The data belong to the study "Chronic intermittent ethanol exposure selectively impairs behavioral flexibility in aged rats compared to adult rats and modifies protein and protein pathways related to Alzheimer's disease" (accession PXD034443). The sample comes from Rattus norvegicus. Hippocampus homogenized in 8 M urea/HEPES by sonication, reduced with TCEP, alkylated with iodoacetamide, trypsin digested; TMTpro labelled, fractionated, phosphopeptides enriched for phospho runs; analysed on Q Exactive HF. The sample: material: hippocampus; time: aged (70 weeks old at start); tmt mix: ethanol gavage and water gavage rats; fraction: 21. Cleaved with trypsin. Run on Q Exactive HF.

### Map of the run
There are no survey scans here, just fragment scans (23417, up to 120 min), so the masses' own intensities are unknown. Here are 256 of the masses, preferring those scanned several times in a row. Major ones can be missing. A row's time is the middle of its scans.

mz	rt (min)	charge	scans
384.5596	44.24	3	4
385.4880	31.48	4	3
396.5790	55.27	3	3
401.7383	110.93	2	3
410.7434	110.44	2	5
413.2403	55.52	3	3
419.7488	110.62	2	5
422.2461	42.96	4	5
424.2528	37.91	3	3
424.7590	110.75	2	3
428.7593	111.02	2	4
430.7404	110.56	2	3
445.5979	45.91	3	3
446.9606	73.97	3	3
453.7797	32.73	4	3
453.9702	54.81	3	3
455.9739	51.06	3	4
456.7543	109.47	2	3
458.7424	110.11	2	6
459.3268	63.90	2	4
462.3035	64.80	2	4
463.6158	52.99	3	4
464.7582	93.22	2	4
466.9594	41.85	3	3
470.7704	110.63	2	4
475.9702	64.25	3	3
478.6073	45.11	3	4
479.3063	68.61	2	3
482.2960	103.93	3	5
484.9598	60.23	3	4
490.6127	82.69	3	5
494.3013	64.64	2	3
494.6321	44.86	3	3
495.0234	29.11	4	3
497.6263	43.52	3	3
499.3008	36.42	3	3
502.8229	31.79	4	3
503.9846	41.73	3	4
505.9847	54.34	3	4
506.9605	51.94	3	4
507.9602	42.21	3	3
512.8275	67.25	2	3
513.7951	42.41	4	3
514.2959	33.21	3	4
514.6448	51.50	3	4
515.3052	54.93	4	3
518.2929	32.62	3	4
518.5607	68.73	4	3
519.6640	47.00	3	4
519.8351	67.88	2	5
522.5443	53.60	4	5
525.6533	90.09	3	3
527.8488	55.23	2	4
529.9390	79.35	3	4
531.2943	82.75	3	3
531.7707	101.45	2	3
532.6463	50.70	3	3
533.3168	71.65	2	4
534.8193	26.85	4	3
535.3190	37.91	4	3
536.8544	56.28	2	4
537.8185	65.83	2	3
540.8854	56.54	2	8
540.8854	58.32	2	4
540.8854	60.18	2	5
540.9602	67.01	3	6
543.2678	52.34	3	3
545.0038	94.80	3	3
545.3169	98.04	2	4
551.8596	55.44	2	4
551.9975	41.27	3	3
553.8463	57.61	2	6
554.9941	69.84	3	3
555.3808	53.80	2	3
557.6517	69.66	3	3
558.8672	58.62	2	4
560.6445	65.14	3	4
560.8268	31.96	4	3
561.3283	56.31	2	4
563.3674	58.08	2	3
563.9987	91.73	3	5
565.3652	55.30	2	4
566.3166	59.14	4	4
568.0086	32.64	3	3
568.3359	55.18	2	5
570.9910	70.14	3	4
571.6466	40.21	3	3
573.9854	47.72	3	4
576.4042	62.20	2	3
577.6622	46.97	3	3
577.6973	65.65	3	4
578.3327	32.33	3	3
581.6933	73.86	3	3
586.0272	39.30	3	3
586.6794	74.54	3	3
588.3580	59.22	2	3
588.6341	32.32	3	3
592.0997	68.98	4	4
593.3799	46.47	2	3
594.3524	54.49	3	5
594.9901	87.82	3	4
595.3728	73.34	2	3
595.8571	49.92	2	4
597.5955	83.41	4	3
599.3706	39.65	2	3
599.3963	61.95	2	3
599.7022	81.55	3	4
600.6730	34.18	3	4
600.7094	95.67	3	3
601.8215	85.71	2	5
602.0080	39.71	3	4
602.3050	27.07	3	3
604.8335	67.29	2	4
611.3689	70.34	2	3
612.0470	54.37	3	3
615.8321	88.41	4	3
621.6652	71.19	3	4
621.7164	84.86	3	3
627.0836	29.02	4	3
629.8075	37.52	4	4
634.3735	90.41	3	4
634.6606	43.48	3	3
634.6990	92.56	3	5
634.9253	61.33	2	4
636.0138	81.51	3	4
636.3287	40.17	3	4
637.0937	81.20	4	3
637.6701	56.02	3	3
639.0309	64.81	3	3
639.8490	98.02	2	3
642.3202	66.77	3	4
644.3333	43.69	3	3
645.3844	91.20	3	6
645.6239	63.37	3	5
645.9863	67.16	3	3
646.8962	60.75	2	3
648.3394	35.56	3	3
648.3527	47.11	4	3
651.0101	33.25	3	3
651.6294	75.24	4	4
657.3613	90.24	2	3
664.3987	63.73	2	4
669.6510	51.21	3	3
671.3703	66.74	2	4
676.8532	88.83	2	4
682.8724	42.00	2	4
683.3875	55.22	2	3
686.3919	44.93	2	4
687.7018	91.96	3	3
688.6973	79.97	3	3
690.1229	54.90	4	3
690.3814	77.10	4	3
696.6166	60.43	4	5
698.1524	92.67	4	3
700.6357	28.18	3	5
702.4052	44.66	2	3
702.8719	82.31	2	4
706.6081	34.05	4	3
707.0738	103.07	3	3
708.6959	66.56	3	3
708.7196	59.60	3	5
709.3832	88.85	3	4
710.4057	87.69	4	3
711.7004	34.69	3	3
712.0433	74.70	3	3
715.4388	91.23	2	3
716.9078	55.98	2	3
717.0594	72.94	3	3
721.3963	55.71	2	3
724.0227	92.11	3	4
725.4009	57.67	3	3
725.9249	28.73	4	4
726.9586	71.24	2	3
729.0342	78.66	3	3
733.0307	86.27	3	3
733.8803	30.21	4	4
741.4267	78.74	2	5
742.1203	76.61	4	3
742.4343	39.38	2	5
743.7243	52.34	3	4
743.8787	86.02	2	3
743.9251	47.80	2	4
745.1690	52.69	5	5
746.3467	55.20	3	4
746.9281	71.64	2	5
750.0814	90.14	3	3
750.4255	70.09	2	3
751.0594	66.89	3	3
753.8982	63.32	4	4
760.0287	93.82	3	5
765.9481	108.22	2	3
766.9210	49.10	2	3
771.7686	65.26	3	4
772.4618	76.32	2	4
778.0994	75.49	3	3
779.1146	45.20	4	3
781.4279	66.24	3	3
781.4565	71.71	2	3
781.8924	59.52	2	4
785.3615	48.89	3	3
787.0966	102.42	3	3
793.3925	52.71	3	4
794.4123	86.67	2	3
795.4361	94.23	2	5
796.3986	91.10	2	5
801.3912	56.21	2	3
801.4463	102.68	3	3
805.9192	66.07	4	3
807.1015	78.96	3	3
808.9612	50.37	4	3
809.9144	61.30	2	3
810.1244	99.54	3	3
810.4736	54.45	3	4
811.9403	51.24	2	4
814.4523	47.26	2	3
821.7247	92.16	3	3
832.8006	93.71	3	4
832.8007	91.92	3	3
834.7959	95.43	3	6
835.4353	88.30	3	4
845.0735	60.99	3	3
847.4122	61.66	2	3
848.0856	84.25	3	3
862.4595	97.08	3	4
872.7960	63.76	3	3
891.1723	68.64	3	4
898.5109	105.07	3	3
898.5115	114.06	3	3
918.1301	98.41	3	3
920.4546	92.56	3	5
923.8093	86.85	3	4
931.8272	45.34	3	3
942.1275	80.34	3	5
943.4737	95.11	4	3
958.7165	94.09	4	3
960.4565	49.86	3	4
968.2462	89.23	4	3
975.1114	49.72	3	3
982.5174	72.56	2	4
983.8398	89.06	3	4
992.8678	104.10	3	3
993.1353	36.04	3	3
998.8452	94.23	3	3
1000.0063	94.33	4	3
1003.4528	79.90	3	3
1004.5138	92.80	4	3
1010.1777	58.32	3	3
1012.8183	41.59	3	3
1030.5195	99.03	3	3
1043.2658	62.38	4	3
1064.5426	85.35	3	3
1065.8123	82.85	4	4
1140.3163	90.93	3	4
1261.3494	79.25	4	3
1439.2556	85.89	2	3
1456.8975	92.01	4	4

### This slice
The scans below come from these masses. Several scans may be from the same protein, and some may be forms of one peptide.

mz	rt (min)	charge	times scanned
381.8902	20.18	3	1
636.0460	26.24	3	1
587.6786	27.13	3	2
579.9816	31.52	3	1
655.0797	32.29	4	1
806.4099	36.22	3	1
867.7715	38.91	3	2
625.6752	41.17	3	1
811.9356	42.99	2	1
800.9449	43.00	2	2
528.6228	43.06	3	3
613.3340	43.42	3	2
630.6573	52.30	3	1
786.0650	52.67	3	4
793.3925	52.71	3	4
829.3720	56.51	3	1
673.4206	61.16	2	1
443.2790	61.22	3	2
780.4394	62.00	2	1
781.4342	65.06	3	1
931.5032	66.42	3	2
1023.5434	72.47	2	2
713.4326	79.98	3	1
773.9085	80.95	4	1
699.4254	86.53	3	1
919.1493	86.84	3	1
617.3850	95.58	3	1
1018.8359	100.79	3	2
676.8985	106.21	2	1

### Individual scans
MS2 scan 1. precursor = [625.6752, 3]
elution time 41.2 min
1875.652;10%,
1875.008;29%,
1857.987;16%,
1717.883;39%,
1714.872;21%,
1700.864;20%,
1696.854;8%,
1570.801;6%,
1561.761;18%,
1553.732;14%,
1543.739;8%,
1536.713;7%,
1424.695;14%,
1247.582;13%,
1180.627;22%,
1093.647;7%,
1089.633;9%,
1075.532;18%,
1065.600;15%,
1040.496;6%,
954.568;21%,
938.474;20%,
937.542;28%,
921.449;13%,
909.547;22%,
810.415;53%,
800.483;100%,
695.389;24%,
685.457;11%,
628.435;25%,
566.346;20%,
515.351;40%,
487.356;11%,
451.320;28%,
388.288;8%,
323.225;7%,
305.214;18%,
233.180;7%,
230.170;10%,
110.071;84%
Leading candidate: [+304.2071]-PLIGDHQDEDK[+304.2071] (99%)
Identified fragments: y1 = 451.32; y2 = 566.35; y3 = 695.39; y4 = 810.42; y5 = 938.47; y6 = 1075.53; y8 = 1247.58; b2 = 515.35; b3 = 628.44; b4 = 685.46; b5 = 800.48; b6 = 937.54; b7 = 1065.60; b8 = 1180.63; b10 = 1424.70; y5-NH3 = 921.45; a2 = 487.36; a6 = 909.55; precursor = 1875.01; imm. H = 110.07; whole tag = 305.21

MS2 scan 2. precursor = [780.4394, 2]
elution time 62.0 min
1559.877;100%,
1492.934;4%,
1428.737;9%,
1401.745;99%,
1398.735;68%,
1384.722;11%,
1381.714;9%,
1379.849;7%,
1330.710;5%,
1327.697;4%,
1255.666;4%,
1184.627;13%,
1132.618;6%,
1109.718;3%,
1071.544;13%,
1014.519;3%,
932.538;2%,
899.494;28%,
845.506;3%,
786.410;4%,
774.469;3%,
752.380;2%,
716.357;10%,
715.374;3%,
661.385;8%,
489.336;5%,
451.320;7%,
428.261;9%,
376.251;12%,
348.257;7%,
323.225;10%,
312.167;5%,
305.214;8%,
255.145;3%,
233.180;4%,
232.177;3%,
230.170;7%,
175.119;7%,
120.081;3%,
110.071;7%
Leading candidate: [+304.2071]-AIGDLASAEVGPR (99%)
Identified fragments: y1 = 175.12; y4 = 428.26; y7 = 715.37; y8 = 786.41; y9 = 899.49; y10 = 1014.52; y11 = 1071.54; y12 = 1184.63; b1 = 376.25; b2 = 489.34; b4 = 661.39; b5 = 774.47; b6 = 845.51; b7 = 932.54; b9 = 1132.62; y2-NH3 = 255.15; y3-NH3 = 312.17; a1 = 348.26; precursor = 1559.88; whole tag = 305.21

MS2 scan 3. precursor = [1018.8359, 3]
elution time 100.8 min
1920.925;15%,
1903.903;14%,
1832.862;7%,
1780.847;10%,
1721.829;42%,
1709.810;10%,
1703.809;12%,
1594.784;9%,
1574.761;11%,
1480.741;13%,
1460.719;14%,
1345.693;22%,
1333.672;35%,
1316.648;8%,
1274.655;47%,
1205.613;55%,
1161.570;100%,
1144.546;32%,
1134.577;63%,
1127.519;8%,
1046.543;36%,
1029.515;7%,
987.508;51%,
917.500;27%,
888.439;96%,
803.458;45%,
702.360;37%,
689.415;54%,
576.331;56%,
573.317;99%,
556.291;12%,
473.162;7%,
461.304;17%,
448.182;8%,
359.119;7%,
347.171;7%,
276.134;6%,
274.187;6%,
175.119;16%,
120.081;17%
Leading candidate: [+304.2071]-GVDINNEDIADNFQAFVWEPAMVR (99%)
Identified fragments: y1 = 175.12; y2 = 274.19; y5 = 573.32; y6 = 702.36; y7 = 888.44; y8 = 987.51; y9 = 1134.58; y10 = 1205.61; y11 = 1333.67; y12 = 1480.74; y13 = 1594.78; y14 = 1709.81; y15 = 1780.85; b2 = 461.30; b3 = 576.33; b4 = 689.42; b5 = 803.46; b6 = 917.50; b7 = 1046.54; b8 = 1161.57; b9 = 1274.66; b10 = 1345.69; b11 = 1460.72; b12 = 1574.76; b13 = 1721.83; b15 = 1920.93; y5-NH3 = 556.29; y11-NH3 = 1316.65; b7-NH3 = 1029.52; b8-NH3 = 1144.55; b13-H2O = 1703.81; b14-NH3 = 1832.86; b15-NH3 = 1903.90; internal FQ = 276.13; internal FQA = 347.17; internal NED = 359.12; internal ADNF = 448.18; internal NNED = 473.16; imm. F = 120.08

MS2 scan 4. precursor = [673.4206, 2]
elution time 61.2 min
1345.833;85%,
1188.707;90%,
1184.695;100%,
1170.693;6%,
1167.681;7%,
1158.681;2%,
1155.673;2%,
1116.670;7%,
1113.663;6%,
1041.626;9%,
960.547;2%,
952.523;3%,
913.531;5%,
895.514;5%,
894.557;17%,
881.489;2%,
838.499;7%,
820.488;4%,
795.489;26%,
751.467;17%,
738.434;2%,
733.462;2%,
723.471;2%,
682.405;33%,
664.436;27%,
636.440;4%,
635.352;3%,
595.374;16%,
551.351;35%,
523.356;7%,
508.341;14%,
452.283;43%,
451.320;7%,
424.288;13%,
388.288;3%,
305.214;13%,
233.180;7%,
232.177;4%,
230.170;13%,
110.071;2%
Leading candidate: [+304.2071]-FVLSSGK[+304.2071] (99%)
Identified fragments: y1 = 451.32; y2 = 508.34; y3 = 595.37; y4 = 682.41; y5 = 795.49; y6 = 894.56; b1 = 452.28; b2 = 551.35; b3 = 664.44; b4 = 751.47; b5 = 838.50; b6 = 895.51; b4-H2O = 733.46; b5-H2O = 820.49; a1 = 424.29; a2 = 523.36; a3 = 636.44; a4 = 723.47; precursor = 1345.83; whole tag = 305.21

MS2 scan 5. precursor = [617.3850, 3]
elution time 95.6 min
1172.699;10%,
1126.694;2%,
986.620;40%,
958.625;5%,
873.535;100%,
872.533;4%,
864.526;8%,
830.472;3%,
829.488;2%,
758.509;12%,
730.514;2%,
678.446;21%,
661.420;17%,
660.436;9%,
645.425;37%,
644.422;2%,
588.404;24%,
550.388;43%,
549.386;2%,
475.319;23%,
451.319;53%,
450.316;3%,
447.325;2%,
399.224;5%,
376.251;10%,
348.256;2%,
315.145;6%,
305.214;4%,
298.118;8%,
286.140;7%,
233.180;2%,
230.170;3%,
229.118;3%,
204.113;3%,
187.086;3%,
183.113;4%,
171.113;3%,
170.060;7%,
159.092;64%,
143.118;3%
Leading candidate: [+304.2071]-AVLGLDLWQVK[+304.2071] (99%)
Identified fragments: y1 = 451.32; y2 = 550.39; y3 = 678.45; y4 = 864.53; b1 = 376.25; b2 = 475.32; b3 = 588.40; b4 = 645.43; b5 = 758.51; b6 = 873.54; b7 = 986.62; b8 = 1172.70; y3-H2O = 660.44; y3-NH3 = 661.42; a1 = 348.26; a2 = 447.33; a5 = 730.51; a7 = 958.63; internal LG-CO = 143.12; internal LG = 171.11; internal LD = 229.12; internal GLD = 286.14; internal WQ = 315.15; internal LGLD = 399.22; imm. W = 159.09; whole tag = 305.21

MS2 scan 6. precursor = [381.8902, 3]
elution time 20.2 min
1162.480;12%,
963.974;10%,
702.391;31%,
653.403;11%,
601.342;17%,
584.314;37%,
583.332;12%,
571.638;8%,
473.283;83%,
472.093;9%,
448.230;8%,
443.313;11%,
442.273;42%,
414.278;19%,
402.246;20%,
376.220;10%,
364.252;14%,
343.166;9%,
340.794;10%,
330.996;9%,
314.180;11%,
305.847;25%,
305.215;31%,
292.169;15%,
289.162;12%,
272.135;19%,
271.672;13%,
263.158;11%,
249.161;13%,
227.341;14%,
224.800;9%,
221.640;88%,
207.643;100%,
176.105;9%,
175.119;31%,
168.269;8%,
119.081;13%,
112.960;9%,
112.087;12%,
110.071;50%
Leading candidate: [+304.2071]-HTQALNR (99%)
Identified fragments: y1 = 175.12; y2 = 289.16; y3 = 402.25; y4 = 473.28; y5 = 601.34; y6 = 702.39; b1 = 442.27; b1^2+ = 221.64; y2-NH3 = 272.14; y5-NH3 = 584.31; b2-H2O^2+ = 263.16; a1 = 414.28; imm. H = 110.07; imm. R-NH3 = 112.09; whole tag = 305.22

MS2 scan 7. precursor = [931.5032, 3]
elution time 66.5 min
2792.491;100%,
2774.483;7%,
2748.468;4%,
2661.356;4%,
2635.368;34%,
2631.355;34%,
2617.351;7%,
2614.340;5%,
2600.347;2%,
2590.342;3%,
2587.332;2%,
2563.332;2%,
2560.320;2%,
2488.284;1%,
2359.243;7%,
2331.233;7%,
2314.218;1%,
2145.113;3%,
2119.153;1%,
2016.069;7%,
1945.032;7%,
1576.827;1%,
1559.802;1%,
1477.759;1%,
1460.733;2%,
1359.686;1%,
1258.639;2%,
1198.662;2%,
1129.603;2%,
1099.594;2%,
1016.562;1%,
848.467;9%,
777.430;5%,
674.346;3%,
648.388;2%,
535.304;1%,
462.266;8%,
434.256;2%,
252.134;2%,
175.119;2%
Leading candidate: [+304.2071]-ETLEAPATVVTTGSSLTRPDISSR (90%)
Identified fragments: y1 = 175.12; y4 = 462.27; y6 = 674.35; y14 = 1477.76; y15 = 1576.83; y19 = 1945.03; y20 = 2016.07; y21 = 2145.11; y22^2+ = 1129.60; y23 = 2359.24; b1 = 434.26; b2 = 535.30; b3 = 648.39; b4 = 777.43; b5 = 848.47; b7 = 1016.56; b18 = 2119.15; b20 = 2331.23; y12-NH3 = 1258.64; y13-NH3 = 1359.69; y14-NH3 = 1460.73; y15-NH3 = 1559.80; b8-H2O = 1099.59; b9-H2O = 1198.66; b20-NH3 = 2314.22; precursor = 2792.49

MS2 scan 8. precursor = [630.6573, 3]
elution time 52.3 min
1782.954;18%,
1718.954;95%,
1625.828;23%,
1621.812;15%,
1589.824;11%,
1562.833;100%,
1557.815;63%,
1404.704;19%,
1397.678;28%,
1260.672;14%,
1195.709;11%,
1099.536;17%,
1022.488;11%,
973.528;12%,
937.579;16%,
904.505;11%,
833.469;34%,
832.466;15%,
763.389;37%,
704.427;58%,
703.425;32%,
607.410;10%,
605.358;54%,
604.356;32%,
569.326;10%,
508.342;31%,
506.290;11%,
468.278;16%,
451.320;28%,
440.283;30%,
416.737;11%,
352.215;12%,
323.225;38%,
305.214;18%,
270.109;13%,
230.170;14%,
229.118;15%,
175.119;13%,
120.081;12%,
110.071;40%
Leading candidate: [+304.2071]-GSNAEMAGMEVGK[+304.2071] as its M+1 isotope (60%); something unlisted (40%)
Identified fragments: y1 = 451.32; y2 = 508.34; y3 = 607.41; b5 = 763.39; b8 = 1022.49; whole tag = 305.21

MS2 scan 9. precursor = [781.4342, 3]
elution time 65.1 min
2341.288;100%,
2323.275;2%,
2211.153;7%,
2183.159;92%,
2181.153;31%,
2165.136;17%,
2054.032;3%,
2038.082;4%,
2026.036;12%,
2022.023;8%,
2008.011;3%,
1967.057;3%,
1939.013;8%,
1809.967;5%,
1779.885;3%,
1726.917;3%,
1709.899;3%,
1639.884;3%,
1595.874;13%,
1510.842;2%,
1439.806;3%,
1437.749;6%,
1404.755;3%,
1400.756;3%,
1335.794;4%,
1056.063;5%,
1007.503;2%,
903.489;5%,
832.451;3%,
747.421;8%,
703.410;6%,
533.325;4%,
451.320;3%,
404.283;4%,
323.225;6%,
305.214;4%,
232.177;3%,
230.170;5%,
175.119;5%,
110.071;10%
Leading candidate: [+304.2071]-VEVDMEK[+304.2071]AESLQVTR (99%)
Identified fragments: y1 = 175.12; y6 = 703.41; y7 = 832.45; y8 = 903.49; y9 = 1335.79; y11 = 1595.87; y13 = 1809.97; y14 = 1939.01; b1 = 404.28; b2 = 533.33; b4 = 747.42; b6 = 1007.50; b7 = 1439.81; b8 = 1510.84; b9 = 1639.88; b10 = 1726.92; b10-NH3 = 1709.90; whole tag = 305.21

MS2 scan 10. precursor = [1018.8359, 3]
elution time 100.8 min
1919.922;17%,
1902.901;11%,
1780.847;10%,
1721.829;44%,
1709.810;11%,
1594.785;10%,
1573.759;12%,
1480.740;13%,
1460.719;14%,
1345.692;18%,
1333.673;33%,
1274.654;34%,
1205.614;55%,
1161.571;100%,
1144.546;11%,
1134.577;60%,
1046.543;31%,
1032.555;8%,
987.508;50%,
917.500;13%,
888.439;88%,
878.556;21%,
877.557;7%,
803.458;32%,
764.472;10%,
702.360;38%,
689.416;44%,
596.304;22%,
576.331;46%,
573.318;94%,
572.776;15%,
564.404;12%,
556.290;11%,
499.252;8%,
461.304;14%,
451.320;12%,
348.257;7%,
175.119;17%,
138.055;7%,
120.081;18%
The same precursor as scan 3 and at about the same time. Recurring here: scan 3's y8, y9, y10, y11, y12, y13, y14 and y15.
Leading candidate: [+304.2071]-GVDINNEDIADNFQAFVWEPAMVR (99%)
Identified fragments: y1 = 175.12; y5 = 573.32; y6 = 702.36; y7 = 888.44; y8 = 987.51; y9 = 1134.58; y10 = 1205.61; y11 = 1333.67; y12 = 1480.74; y13 = 1594.79; y14 = 1709.81; y15 = 1780.85; b2 = 461.30; b3 = 576.33; b4 = 689.42; b5 = 803.46; b6 = 917.50; b7 = 1046.54; b8 = 1161.57; b9 = 1274.65; b10 = 1345.69; b11 = 1460.72; b13 = 1721.83; y5-NH3 = 556.29; b8-NH3 = 1144.55; b15-H2O = 1902.90; imm. F = 120.08

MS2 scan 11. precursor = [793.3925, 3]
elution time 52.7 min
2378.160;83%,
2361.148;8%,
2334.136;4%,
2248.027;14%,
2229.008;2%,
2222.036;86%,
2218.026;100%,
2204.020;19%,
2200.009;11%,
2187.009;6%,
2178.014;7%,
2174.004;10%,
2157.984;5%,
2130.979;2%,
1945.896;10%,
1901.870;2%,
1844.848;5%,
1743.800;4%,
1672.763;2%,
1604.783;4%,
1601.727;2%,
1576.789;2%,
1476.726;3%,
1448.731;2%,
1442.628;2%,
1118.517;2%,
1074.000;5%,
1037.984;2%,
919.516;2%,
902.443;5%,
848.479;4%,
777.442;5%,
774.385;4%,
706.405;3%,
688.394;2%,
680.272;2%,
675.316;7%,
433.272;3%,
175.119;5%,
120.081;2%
Leading candidate: [+304.2071]-QTTAAAAATFSEQVGGGSGGAGR with a sodium ion in place of a proton (+21.982 Da); the site is not settled (90%)
Identified fragments: y1 = 175.12; y9 = 675.32; y10 = 774.39; y11 = 902.44; y18 = 1601.73; y19 = 1672.76; y20 = 1743.80; y21 = 1844.85; y22 = 1945.90; b1 = 433.27; b4 = 706.41; b5 = 777.44; b6 = 848.48; b7 = 919.52; b12 = 1476.73; b13 = 1604.78; y16-NH3 = 1442.63; b4-H2O = 688.39; b22-NH3 = 2187.01; a12 = 1448.73; a13 = 1576.79; precursor = 2378.16; imm. F = 120.08

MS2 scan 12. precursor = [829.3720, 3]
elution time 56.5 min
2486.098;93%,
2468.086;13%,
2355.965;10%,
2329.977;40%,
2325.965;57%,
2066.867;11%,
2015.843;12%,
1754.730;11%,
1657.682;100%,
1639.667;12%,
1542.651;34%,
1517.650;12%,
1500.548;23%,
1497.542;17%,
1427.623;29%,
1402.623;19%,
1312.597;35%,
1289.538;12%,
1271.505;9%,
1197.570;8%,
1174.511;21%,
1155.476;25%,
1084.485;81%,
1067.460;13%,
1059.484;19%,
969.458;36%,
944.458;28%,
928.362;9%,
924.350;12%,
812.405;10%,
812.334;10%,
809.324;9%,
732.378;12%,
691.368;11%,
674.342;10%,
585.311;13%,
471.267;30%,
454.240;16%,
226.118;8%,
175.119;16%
Leading candidate: [+304.2071]-DRDYDDIDDDDPFNPQAR (99%)
Identified fragments: y1 = 175.12; y4 = 471.27; y5 = 585.31; y6 = 732.38; y8 = 944.46; y9 = 1059.48; y10 = 1174.51; y11 = 1289.54; y12 = 1402.62; y13 = 1517.65; y17 = 2066.87; b3 = 691.37; b5 = 969.46; b6 = 1084.49; b7 = 1197.57; b8 = 1312.60; b9 = 1427.62; b10 = 1542.65; b11 = 1657.68; b12 = 1754.73; b14 = 2015.84; y4-NH3 = 454.24; y7-NH3 = 812.41; b3-NH3 = 674.34; b6-NH3 = 1067.46; b11-H2O = 1639.67; precursor = 2486.10; internal PQ = 226.12

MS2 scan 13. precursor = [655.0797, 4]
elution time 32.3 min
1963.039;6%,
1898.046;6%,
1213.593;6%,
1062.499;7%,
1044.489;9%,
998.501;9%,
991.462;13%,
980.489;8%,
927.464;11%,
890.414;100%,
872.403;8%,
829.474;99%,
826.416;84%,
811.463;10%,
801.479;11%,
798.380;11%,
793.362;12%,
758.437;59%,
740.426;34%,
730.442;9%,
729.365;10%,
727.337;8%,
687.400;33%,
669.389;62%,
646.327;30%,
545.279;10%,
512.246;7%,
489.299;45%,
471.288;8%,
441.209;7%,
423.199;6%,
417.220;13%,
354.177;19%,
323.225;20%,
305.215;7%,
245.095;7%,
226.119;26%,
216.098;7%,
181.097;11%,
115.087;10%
Leading candidate: [+304.2071]-PSPTAAPQQSASQATPM[+15.9949]TQGQGR (95%)
Identified fragments: y4 = 417.22; y5 = 545.28; y6 = 646.33; y7 = 793.36; y8 = 890.41; y9 = 991.46; y10 = 1062.50; b2 = 489.30; b4 = 687.40; b5 = 758.44; b6 = 829.47; y7-CH4SO = 729.37; y8-CH4SO = 826.42; y8-H2O = 872.40; y9-CH4SO = 927.46; y10-CH4SO = 998.50; y10-H2O = 1044.49; y12-CH4SO = 1213.59; b2-H2O = 471.29; b4-H2O = 669.39; b5-H2O = 740.43; b6-H2O = 811.46; a5 = 730.44; a6 = 801.48; internal QS = 216.10; internal PQ = 226.12; internal PM[+15.9949] = 245.10; internal PQQ = 354.18; internal PQQS = 441.21; internal PQQSA = 512.25; whole tag = 305.22

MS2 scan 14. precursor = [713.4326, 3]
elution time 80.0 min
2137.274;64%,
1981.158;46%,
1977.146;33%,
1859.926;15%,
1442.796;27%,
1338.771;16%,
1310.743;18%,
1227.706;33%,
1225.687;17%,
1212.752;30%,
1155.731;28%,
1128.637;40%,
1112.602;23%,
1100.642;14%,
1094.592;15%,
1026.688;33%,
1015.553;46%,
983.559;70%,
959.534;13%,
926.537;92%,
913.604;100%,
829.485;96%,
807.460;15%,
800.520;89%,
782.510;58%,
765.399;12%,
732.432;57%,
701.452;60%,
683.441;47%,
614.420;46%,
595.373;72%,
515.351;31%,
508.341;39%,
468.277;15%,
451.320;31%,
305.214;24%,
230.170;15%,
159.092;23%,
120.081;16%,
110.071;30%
Leading candidate: [+304.2071]-PLVSVLLEGPPHSGK[+304.2071] (99%)
Identified fragments: y1 = 451.32; y2 = 508.34; y3 = 595.37; y4 = 732.43; y5 = 829.49; y6 = 926.54; y7 = 983.56; y8 = 1112.60; y9 = 1225.69; y10 = 1338.77; b2 = 515.35; b3 = 614.42; b4 = 701.45; b5 = 800.52; b6 = 913.60; b7 = 1026.69; b8 = 1155.73; b9 = 1212.75; y8-H2O = 1094.59; b4-H2O = 683.44; b5-H2O = 782.51; imm. H = 110.07; whole tag = 305.21

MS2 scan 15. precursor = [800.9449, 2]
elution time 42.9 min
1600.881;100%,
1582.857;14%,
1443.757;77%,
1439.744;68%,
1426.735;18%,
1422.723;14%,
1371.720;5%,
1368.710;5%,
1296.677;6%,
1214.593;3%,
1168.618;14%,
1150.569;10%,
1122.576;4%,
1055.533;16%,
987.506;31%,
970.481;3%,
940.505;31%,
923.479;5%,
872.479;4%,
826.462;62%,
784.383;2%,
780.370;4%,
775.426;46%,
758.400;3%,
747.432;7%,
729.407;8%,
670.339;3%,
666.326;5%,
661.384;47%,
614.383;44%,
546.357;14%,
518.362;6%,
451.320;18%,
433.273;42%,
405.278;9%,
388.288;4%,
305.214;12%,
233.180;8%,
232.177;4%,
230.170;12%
Leading candidate: [+304.2071]-QIDNPDYK[+304.2071] (99%)
Identified fragments: y1 = 451.32; y2 = 614.38; y3 = 729.41; y4 = 826.46; y5 = 940.51; y6 = 1055.53; y7 = 1168.62; b1 = 433.27; b2 = 546.36; b3 = 661.38; b4 = 775.43; b5 = 872.48; b6 = 987.51; b7 = 1150.57; y5-NH3 = 923.48; b4-NH3 = 758.40; b6-NH3 = 970.48; a1 = 405.28; a2 = 518.36; a4 = 747.43; a7 = 1122.58; precursor = 1600.88; whole tag = 305.21

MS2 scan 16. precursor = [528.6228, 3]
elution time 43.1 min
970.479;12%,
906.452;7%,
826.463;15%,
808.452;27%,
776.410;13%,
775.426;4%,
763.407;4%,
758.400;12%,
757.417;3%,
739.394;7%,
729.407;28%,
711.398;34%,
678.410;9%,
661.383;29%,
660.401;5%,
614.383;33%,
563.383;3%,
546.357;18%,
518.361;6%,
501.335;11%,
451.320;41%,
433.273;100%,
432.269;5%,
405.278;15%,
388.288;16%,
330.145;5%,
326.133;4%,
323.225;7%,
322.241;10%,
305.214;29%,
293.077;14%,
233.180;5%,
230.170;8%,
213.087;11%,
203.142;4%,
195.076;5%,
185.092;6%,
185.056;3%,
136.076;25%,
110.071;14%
Relative to scan 15, this peptide measures about 17.03 Da lighter. Shared peaks include that scan's b1, b2, b3, y1, y2, y3 and y4. Shifted by that mass: scan 15's b4 to 758.40, b6 to 970.48.
Leading candidate: [+304.2071]-QIDN[-17.0265]PDYK[+304.2071] (75%); something unlisted (25%)
Identified fragments: y1 = 451.32; y2 = 614.38; y3 = 729.41; y4 = 826.46; b1 = 433.27; b2 = 546.36; b3 = 661.38; b4 = 758.40; b6 = 970.48; y3-H2O = 711.40; y4-H2O = 808.45; y5-NH3 = 906.45; a1 = 405.28; a2 = 518.36; internal PD-CO = 185.09; internal N[-17.0265]P = 195.08; internal PD = 213.09; internal IDN[-17.0265] = 326.13; imm. Y = 136.08; whole tag = 305.21

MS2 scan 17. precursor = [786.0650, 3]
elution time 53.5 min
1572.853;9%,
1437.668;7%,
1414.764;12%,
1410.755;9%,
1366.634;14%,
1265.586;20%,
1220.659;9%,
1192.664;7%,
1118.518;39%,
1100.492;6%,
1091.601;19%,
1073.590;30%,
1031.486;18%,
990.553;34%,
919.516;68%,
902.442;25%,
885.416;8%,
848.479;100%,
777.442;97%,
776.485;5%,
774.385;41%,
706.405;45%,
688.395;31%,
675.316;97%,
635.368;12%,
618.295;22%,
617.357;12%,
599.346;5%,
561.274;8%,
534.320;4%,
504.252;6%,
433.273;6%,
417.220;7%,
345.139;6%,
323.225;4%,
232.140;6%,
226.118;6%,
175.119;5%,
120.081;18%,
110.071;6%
Against scan 11, this peptide measures about 21.98 Da lighter. The peaks in common include that scan's b4, b5, b6, b7, y1, y9, y10 and y11.
Leading candidate: [+304.2071]-QTTAAAAATFSEQVGGGSGGAGR (99%)
Identified fragments: y1 = 175.12; y2 = 232.14; y5 = 417.22; y6 = 504.25; y7 = 561.27; y8 = 618.30; y9 = 675.32; y10 = 774.39; y11 = 902.44; y12 = 1031.49; y13 = 1118.52; y14 = 1265.59; y15 = 1366.63; y16 = 1437.67; b1 = 433.27; b2 = 534.32; b3 = 635.37; b4 = 706.41; b5 = 777.44; b6 = 848.48; b7 = 919.52; b8 = 990.55; b9 = 1091.60; y11-NH3 = 885.42; b3-H2O = 617.36; b4-H2O = 688.40; b9-H2O = 1073.59; b10-H2O = 1220.66; internal SEQ = 345.14; imm. F = 120.08

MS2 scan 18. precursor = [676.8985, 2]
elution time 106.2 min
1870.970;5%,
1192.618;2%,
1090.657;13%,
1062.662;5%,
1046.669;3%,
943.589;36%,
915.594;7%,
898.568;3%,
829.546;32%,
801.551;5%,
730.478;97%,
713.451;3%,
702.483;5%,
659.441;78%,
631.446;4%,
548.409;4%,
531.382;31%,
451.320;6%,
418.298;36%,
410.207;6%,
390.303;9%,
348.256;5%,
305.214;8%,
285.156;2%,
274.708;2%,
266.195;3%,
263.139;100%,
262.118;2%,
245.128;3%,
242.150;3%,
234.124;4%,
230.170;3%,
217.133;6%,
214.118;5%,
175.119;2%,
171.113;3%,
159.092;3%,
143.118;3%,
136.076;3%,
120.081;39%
Leading candidate: [+304.2071]-ILQAVNFPF (99%)
Identified fragments: y2 = 263.14; y3 = 410.21; b1 = 418.30; b2 = 531.38; b3 = 659.44; b4 = 730.48; b5 = 829.55; b6 = 943.59; b7 = 1090.66; y2-H2O = 245.13; b4-NH3 = 713.45; a1 = 390.30; a3 = 631.45; a4 = 702.48; a5 = 801.55; a6 = 915.59; a7 = 1062.66; internal AV-CO = 143.12; internal AV = 171.11; internal VN = 214.12; internal NF-CO = 234.12; internal LQ = 242.15; internal NF = 262.12; internal AVN = 285.16; imm. F = 120.08; whole tag = 305.21

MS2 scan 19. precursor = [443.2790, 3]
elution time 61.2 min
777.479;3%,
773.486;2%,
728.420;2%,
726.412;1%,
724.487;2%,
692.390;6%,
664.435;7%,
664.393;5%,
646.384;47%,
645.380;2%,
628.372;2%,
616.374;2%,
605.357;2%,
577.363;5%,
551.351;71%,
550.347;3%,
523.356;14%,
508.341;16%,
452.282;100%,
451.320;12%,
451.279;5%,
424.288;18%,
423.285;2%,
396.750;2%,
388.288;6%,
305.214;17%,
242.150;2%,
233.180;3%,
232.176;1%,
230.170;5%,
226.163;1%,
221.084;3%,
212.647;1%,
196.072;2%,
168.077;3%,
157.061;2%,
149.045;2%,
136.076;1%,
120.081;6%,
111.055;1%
Relative to scan 4, the neutral mass is about 18.01 Da lighter. Shared peaks include that scan's b1, b2, b3, y1 and y2. Shifted by that mass: scan 4's y3 to 577.36, y4 to 664.39, y5 to 777.48.
Leading candidate: [+304.2071]-FVLSS[-18.0106]GK[+304.2071] (75%); [+304.2071]-FVLS[-18.0106]SGK[+304.2071] (10%)
Identified fragments (best match): y1 = 451.32; y1^2+ = 226.16; y2 = 508.34; y3 = 577.36; y4 = 664.39; y5 = 777.48; b1 = 452.28; b2 = 551.35; b3 = 664.44; y4-H2O = 646.38; a1 = 424.29; a2 = 523.36; internal SS[-18.0106] = 157.06; imm. F = 120.08; whole tag = 305.21

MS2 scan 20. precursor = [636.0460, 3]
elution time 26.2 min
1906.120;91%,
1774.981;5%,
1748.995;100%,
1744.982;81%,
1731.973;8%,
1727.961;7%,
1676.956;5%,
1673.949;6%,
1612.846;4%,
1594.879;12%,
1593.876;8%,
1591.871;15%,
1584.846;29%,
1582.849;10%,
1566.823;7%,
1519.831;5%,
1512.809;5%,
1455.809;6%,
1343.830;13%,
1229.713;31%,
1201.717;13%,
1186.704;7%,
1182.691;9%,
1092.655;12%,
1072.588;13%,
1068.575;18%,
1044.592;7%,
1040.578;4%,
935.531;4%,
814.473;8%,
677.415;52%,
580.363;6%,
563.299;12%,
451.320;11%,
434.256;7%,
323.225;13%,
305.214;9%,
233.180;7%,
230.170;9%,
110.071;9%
Leading candidate: [+304.2071]-EEPK[+304.2071]HPEK[+304.2071] (99%)
Identified fragments: y1 = 451.32; y2 = 580.36; y3 = 677.42; y4 = 814.47; y6 = 1343.83; b1 = 434.26; b2 = 563.30; b4 = 1092.66; b5 = 1229.71; b7 = 1455.81; a5 = 1201.72; precursor = 1906.12; imm. H = 110.07; whole tag = 305.21

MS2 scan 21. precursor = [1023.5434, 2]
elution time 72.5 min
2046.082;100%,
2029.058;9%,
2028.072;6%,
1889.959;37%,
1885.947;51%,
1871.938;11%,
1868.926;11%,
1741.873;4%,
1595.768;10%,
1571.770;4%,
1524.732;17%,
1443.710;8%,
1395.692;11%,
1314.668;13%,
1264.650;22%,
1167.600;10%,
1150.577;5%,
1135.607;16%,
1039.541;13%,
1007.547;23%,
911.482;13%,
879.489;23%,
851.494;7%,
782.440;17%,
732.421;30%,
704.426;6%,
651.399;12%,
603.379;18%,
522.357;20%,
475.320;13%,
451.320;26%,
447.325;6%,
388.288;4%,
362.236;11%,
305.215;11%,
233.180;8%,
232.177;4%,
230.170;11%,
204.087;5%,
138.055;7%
Leading candidate: [+304.2071]-GLQEFQQEMEAK[+304.2071] (99%)
Identified fragments: y1 = 451.32; y2 = 522.36; y3 = 651.40; y4 = 782.44; y5 = 911.48; y6 = 1039.54; y7 = 1167.60; y8 = 1314.67; y9 = 1443.71; y10 = 1571.77; b1 = 362.24; b2 = 475.32; b3 = 603.38; b4 = 732.42; b5 = 879.49; b6 = 1007.55; b7 = 1135.61; b8 = 1264.65; b9 = 1395.69; b10 = 1524.73; b11 = 1595.77; y7-NH3 = 1150.58; a2 = 447.33; a4 = 704.43; a5 = 851.49; precursor = 2046.08; whole tag = 305.22

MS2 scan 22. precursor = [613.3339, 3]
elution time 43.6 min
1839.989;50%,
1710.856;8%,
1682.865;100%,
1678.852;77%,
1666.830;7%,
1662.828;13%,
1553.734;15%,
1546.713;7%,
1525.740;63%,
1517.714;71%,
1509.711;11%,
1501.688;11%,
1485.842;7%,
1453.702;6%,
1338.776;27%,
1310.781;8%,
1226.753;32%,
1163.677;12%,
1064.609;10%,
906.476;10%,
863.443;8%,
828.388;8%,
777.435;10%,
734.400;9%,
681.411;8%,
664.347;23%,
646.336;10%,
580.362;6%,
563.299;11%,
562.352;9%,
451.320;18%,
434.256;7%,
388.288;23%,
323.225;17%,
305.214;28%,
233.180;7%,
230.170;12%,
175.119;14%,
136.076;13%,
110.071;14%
Leading candidate: no peptide assigned

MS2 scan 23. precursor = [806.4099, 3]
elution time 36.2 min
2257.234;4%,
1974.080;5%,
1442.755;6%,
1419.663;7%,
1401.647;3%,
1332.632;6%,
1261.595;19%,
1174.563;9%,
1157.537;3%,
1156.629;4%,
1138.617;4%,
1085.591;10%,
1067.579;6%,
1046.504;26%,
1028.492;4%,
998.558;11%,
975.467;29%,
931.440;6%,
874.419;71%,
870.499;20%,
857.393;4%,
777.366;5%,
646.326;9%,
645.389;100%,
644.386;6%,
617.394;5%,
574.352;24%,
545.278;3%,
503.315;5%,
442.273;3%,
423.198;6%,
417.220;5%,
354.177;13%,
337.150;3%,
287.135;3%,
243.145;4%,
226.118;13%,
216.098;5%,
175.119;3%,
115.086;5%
Relative to scan 13, the neutral mass is about 200.08 Da lighter. The peaks in common include that scan's y4, y5 and y6.
Leading candidate: [+304.2071]-PTAAPQQSASQATPMTQGQGR (99%)
Identified fragments: y1 = 175.12; y4 = 417.22; y5 = 545.28; y6 = 646.33; y7 = 777.37; y8 = 874.42; y9 = 975.47; y10 = 1046.50; y11 = 1174.56; y12 = 1261.60; y13 = 1332.63; y14 = 1419.66; b2 = 503.32; b3 = 574.35; b4 = 645.39; b6 = 870.50; b7 = 998.56; b8 = 1085.59; b9 = 1156.63; b12 = 1442.76; y8-NH3 = 857.39; y10-H2O = 1028.49; y11-NH3 = 1157.54; y14-H2O = 1401.65; b8-H2O = 1067.58; b9-H2O = 1138.62; a4 = 617.39; internal QS = 216.10; internal PQ = 226.12; internal QSA = 287.14; internal PQQ = 354.18

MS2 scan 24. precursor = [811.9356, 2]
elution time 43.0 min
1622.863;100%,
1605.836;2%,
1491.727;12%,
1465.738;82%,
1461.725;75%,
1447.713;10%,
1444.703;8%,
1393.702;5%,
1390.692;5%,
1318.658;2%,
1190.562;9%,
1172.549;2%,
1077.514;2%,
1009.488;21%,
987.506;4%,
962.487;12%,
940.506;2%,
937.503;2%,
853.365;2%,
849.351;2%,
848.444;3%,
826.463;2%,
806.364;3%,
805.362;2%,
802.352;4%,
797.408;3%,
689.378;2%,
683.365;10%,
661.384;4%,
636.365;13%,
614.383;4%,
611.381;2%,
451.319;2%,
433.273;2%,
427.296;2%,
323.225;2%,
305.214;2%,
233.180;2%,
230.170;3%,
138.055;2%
Leading candidate: [+304.2071]-QIDNPDYK[+304.2071] with a sodium ion in place of a proton (+21.982 Da) (unlocalised) (40%); something unlisted (60%)
Identified fragments: y1 = 451.32; y2 = 614.38; y4 = 848.44; y5 = 962.49; y6 = 1077.51; b1 = 433.27; b3 = 661.38; b6 = 1009.49; b7 = 1172.55; precursor = 1622.86; whole tag = 305.21

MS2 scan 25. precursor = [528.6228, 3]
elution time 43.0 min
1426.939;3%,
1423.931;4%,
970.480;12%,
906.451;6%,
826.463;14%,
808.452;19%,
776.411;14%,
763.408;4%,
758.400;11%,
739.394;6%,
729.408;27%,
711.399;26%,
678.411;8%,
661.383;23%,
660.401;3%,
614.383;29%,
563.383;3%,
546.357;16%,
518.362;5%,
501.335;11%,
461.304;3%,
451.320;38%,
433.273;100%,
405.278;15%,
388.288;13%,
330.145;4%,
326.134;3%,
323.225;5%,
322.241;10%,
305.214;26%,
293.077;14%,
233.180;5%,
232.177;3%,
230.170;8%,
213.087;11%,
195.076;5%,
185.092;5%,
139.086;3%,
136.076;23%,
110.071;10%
Against scan 15, this peptide measures about 17.03 Da lighter. Shared peaks include that scan's b1, b2, b3, y1, y2, y3 and y4. Shifted by that mass: that scan's b4 to 758.40, b6 to 970.48.
Leading candidate: [+304.2071]-QIDN[-17.0265]PDYK[+304.2071] (90%)
Identified fragments: y1 = 451.32; y2 = 614.38; y3 = 729.41; y4 = 826.46; b1 = 433.27; b2 = 546.36; b3 = 661.38; b4 = 758.40; b6 = 970.48; y3-H2O = 711.40; y4-H2O = 808.45; y5-NH3 = 906.45; a1 = 405.28; a2 = 518.36; internal PD-CO = 185.09; internal N[-17.0265]P = 195.08; internal PD = 213.09; internal IDN[-17.0265] = 326.13; imm. Y = 136.08; whole tag = 305.21

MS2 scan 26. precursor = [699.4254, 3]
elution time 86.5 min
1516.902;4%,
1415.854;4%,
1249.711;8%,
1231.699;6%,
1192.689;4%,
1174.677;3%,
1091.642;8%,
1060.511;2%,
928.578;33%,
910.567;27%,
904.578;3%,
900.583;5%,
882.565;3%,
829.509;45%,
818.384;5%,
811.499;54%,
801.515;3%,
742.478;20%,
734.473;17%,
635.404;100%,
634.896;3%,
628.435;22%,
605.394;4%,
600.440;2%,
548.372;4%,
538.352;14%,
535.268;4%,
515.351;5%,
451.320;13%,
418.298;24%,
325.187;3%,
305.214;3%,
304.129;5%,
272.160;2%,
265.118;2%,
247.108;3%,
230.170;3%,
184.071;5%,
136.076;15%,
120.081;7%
Leading candidate: [+304.2071]-LPINSVYTGIVPSK[+304.2071] (99%)
Identified fragments: y1 = 451.32; y2 = 538.35; y3 = 635.40; y4 = 734.47; y6 = 904.58; b1 = 418.30; b2 = 515.35; b3 = 628.44; b4 = 742.48; b5 = 829.51; b6 = 928.58; b7 = 1091.64; b8 = 1192.69; b9 = 1249.71; b5-H2O = 811.50; b6-H2O = 910.57; b8-H2O = 1174.68; b9-H2O = 1231.70; a3 = 600.44; a5 = 801.52; a6 = 900.58; internal YT-H2O = 247.11; internal YT = 265.12; internal TGI = 272.16; internal PIN = 325.19; imm. Y = 136.08; whole tag = 305.21

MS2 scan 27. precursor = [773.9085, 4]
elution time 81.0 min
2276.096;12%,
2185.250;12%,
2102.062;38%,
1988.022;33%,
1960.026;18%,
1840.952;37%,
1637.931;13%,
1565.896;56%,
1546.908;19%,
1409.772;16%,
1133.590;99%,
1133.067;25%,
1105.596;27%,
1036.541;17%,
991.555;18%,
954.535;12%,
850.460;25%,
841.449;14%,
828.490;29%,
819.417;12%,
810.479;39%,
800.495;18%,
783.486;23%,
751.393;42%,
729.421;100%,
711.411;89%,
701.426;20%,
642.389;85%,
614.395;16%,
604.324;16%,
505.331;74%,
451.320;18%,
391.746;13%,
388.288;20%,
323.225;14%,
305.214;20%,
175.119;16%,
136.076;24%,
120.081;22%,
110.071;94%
Leading candidate: [+304.2071]-SLHSVYNFC[+57.0215]DK[+304.2071]PWVFAQMVR (99%)
Identified fragments: y1 = 175.12; y5 = 604.32; y6 = 751.39; y7 = 850.46; y8 = 1036.54; y9 = 1133.59; y10 = 1565.90; y12 = 1840.95; y13 = 1988.02; y14 = 2102.06; y15^2+ = 1133.07; b2 = 505.33; b3 = 642.39; b4 = 729.42; b5 = 828.49; b6 = 991.56; b7 = 1105.60; b11 = 1960.03; b4-H2O = 711.41; b5-H2O = 810.48; a3 = 614.40; a4 = 701.43; a5 = 800.50; imm. H = 110.07; imm. F = 120.08; imm. Y = 136.08; whole tag = 305.21

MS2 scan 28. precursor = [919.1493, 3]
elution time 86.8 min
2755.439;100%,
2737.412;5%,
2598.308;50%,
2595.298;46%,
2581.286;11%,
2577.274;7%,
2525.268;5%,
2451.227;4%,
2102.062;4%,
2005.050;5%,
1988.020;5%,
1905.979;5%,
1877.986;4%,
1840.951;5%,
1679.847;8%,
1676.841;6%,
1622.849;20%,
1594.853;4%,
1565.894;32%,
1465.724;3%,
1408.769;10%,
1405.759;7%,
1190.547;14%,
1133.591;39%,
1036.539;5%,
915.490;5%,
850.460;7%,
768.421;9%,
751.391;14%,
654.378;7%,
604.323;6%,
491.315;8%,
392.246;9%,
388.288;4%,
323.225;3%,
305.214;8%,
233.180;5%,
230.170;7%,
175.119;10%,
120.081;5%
Against scan 27, the neutral mass is about 337.18 Da lighter. Recurring here: scan 27's y6, y7, y8, y9, y10, y12, y13 and y14. Shifted by that mass: that scan's b4 to 392.25 (b1 here), b5 to 491.32 (b2 here), b6 to 654.38 (b3 here), b7 to 768.42 (b4 here), b11 to 1622.85 (b8 here).
Leading candidate: [+304.2071]-SVYNFC[+57.0215]DK[+304.2071]PWVFAQMVR (99%)
Identified fragments: y1 = 175.12; y5 = 604.32; y6 = 751.39; y7 = 850.46; y8 = 1036.54; y9 = 1133.59; y10 = 1565.89; y12 = 1840.95; y13 = 1988.02; y14 = 2102.06; b1 = 392.25; b2 = 491.32; b3 = 654.38; b4 = 768.42; b5 = 915.49; b7 = 1190.55; b8 = 1622.85; b10 = 1905.98; b11 = 2005.05; a8 = 1594.85; a10 = 1877.99; precursor = 2755.44; imm. F = 120.08; whole tag = 305.21

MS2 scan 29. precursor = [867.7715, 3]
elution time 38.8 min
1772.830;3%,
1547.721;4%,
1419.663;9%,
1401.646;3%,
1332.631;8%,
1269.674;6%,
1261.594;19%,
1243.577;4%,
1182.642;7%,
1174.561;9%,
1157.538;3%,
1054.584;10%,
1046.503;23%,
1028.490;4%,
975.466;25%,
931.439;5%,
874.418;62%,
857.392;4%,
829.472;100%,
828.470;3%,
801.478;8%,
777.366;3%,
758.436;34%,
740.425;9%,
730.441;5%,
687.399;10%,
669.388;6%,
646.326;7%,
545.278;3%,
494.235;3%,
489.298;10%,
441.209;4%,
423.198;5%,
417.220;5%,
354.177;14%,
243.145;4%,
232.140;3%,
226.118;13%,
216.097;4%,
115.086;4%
Compared with scan 13, the neutral mass is about 16.00 Da lighter. Shared peaks include that scan's b2, b4, b5, b6, y4, y5 and y6. Moved by the same mass: that scan's y7 to 777.37, y8 to 874.42, y9 to 975.47, y10 to 1046.50.
Leading candidate: [+304.2071]-PSPTAAPQQSASQATPMTQGQGR (99%)
Identified fragments: y2 = 232.14; y4 = 417.22; y5 = 545.28; y6 = 646.33; y7 = 777.37; y8 = 874.42; y9 = 975.47; y10 = 1046.50; y11 = 1174.56; y12 = 1261.59; y13 = 1332.63; y14 = 1419.66; y15 = 1547.72; y17 = 1772.83; b2 = 489.30; b4 = 687.40; b5 = 758.44; b6 = 829.47; b8 = 1054.58; b9 = 1182.64; b10 = 1269.67; y8-NH3 = 857.39; y10-H2O = 1028.49; y11-NH3 = 1157.54; y12-H2O = 1243.58; y14-H2O = 1401.65; b4-H2O = 669.39; b5-H2O = 740.43; a5 = 730.44; a6 = 801.48; internal QS = 216.10; internal PQ = 226.12; internal PQQ = 354.18; internal PQQS = 441.21

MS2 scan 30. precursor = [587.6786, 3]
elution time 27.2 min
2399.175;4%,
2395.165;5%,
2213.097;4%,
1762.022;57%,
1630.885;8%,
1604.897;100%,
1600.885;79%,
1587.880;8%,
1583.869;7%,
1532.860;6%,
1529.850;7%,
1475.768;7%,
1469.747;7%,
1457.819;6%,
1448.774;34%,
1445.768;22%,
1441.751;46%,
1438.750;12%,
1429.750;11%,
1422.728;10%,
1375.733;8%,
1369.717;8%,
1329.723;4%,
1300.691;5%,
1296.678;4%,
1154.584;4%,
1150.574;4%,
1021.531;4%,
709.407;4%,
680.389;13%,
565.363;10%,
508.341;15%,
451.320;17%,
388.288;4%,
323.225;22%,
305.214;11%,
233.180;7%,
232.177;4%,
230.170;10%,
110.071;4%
Leading candidate: [+304.2071]-GK[+304.2071]EEEEK[+304.2071] (85%); something unlisted (15%)
Identified fragments: y1 = 451.32; y3 = 709.41; whole tag = 305.21

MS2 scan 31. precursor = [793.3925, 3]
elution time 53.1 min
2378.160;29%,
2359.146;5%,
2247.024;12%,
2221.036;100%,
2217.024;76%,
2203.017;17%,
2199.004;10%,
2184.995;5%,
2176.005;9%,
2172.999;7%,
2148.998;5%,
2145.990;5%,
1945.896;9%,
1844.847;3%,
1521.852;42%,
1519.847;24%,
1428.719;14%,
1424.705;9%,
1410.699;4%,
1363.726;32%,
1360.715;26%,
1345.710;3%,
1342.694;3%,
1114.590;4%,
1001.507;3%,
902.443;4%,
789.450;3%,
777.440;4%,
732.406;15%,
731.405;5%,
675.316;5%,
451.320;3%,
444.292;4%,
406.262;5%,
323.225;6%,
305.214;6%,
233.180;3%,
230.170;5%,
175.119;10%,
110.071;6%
Leading candidate: [+304.2071]-QTTAAAAATFSEQVGGGSGGAGR with a sodium ion in place of a proton (+21.982 Da) (unlocalised) (40%); something unlisted (60%)
Identified fragments: y1 = 175.12; y9 = 675.32; y11 = 902.44; y21 = 1844.85; y22 = 1945.90; b5 = 777.44; precursor = 2378.16; whole tag = 305.21

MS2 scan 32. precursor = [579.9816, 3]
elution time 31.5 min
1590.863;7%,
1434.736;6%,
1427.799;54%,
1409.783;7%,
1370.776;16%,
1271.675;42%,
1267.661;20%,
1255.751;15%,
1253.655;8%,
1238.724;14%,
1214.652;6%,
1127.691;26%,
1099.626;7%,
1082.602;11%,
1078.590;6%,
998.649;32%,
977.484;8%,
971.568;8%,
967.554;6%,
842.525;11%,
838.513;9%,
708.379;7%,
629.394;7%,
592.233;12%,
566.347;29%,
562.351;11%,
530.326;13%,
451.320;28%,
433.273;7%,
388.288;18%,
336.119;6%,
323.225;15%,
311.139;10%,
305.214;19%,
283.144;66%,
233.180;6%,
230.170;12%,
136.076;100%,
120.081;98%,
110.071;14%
Leading candidate: FYGDQEK[+304.2071]DK[+304.2071] (99%)
Identified fragments: y1 = 451.32; y2 = 566.35; y3 = 998.65; y4 = 1127.69; y5 = 1255.75; y6 = 1370.78; y7 = 1427.80; y8 = 1590.86; b2 = 311.14; y5-NH3 = 1238.72; y7-H2O = 1409.78; a2 = 283.14; internal YGD = 336.12; internal EK[+304.2071] = 562.35; imm. F = 120.08; imm. Y = 136.08; whole tag = 305.21

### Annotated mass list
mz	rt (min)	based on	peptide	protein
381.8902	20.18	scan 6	[+304.2071]-HTQALNR	Eea1
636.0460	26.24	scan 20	[+304.2071]-EEPK[+304.2071]HPEK[+304.2071]	Amer2
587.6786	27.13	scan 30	[+304.2071]-GK[+304.2071]EEEEK[+304.2071]	Amer2
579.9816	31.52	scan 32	FYGDQEK[+304.2071]DK[+304.2071]	Calr
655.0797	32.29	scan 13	[+304.2071]-PSPTAAPQQSASQATPM[+15.9949]TQGQGR	Syn1
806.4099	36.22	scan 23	[+304.2071]-PTAAPQQSASQATPMTQGQGR	Syn1
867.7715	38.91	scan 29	[+304.2071]-PSPTAAPQQSASQATPMTQGQGR	Syn1
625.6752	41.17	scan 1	[+304.2071]-PLIGDHQDEDK[+304.2071]	Syn1
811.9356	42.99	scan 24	[+304.2071]-QIDNPDYK[+304.2071] and a sodium ion in place of a proton (+21.982 Da), position not fixed by the fragments (only a guess)	Calr, if the peptide is right
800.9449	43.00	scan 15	[+304.2071]-QIDNPDYK[+304.2071]	Calr
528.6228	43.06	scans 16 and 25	[+304.2071]-QIDN[-17.0265]PDYK[+304.2071]	Calr
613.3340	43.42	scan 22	unknown	-
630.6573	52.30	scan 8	[+304.2071]-GSNAEMAGMEVGK[+304.2071] as its M+1 isotope (uncertain)	Prex2, if the peptide is right
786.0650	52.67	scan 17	[+304.2071]-QTTAAAAATFSEQVGGGSGGAGR	Syn1
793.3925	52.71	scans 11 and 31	[+304.2071]-QTTAAAAATFSEQVGGGSGGAGR, carrying a sodium ion in place of a proton (+21.982 Da) at an undetermined site	Syn1
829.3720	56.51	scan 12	[+304.2071]-DRDYDDIDDDDPFNPQAR	Ttyh2
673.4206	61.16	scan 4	[+304.2071]-FVLSSGK[+304.2071]	Calr
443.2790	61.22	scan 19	[+304.2071]-FVLSS[-18.0106]GK[+304.2071] (site uncertain)	Calr
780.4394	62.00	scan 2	[+304.2071]-AIGDLASAEVGPR	Rnpep
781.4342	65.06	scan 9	[+304.2071]-VEVDMEK[+304.2071]AESLQVTR	Nsf
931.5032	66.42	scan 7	[+304.2071]-ETLEAPATVVTTGSSLTRPDISSR	Mavs
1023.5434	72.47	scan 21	[+304.2071]-GLQEFQQEMEAK[+304.2071]	Prex2
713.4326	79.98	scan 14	[+304.2071]-PLVSVLLEGPPHSGK[+304.2071]	Nsf
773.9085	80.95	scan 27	[+304.2071]-SLHSVYNFC[+57.0215]DK[+304.2071]PWVFAQMVR	Syn1
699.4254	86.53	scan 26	[+304.2071]-LPINSVYTGIVPSK[+304.2071]	Mavs
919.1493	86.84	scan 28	[+304.2071]-SVYNFC[+57.0215]DK[+304.2071]PWVFAQMVR	Syn1
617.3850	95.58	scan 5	[+304.2071]-AVLGLDLWQVK[+304.2071]	Calr
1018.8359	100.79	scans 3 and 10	[+304.2071]-GVDINNEDIADNFQAFVWEPAMVR	Cct7
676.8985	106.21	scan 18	[+304.2071]-ILQAVNFPF	Prkaca

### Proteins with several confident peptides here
- Scans 1, 11, 13, 17, 23, 27, 28 and 29: 6 peptides of Synapsin-1 (Syn1, P09951). These scans cover residues 86-108, 215-234, 393-403 and 507-529 of its 704 residues. Scan 31 may belong here too.
- Scans 4, 5, 15, 19, 25 and 32: 4 peptides of Calreticulin (Calr, P18418). These scans cover residues 49-64, 279-286 and 312-322 of its 416 residues. Scans 16 and 24 may belong here too.
- Scans 7 and 26: 2 peptides of Mitochondrial antiviral-signaling protein (Mavs, Q66HG9). These scans cover residues 329-342 and 366-389 of its 507 residues.
- Scans 9 and 14: 2 peptides of Vesicle-fusing ATPase (Nsf, Q9QUL6). These scans cover residues 463-477 and 535-549 of its 744 residues.
- Scans 20 and 30: 2 peptides of APC membrane recruitment protein 2 (Amer2, A0A0G2JWK6). These scans cover residues 201-207 and 447-454 of its 614 residues.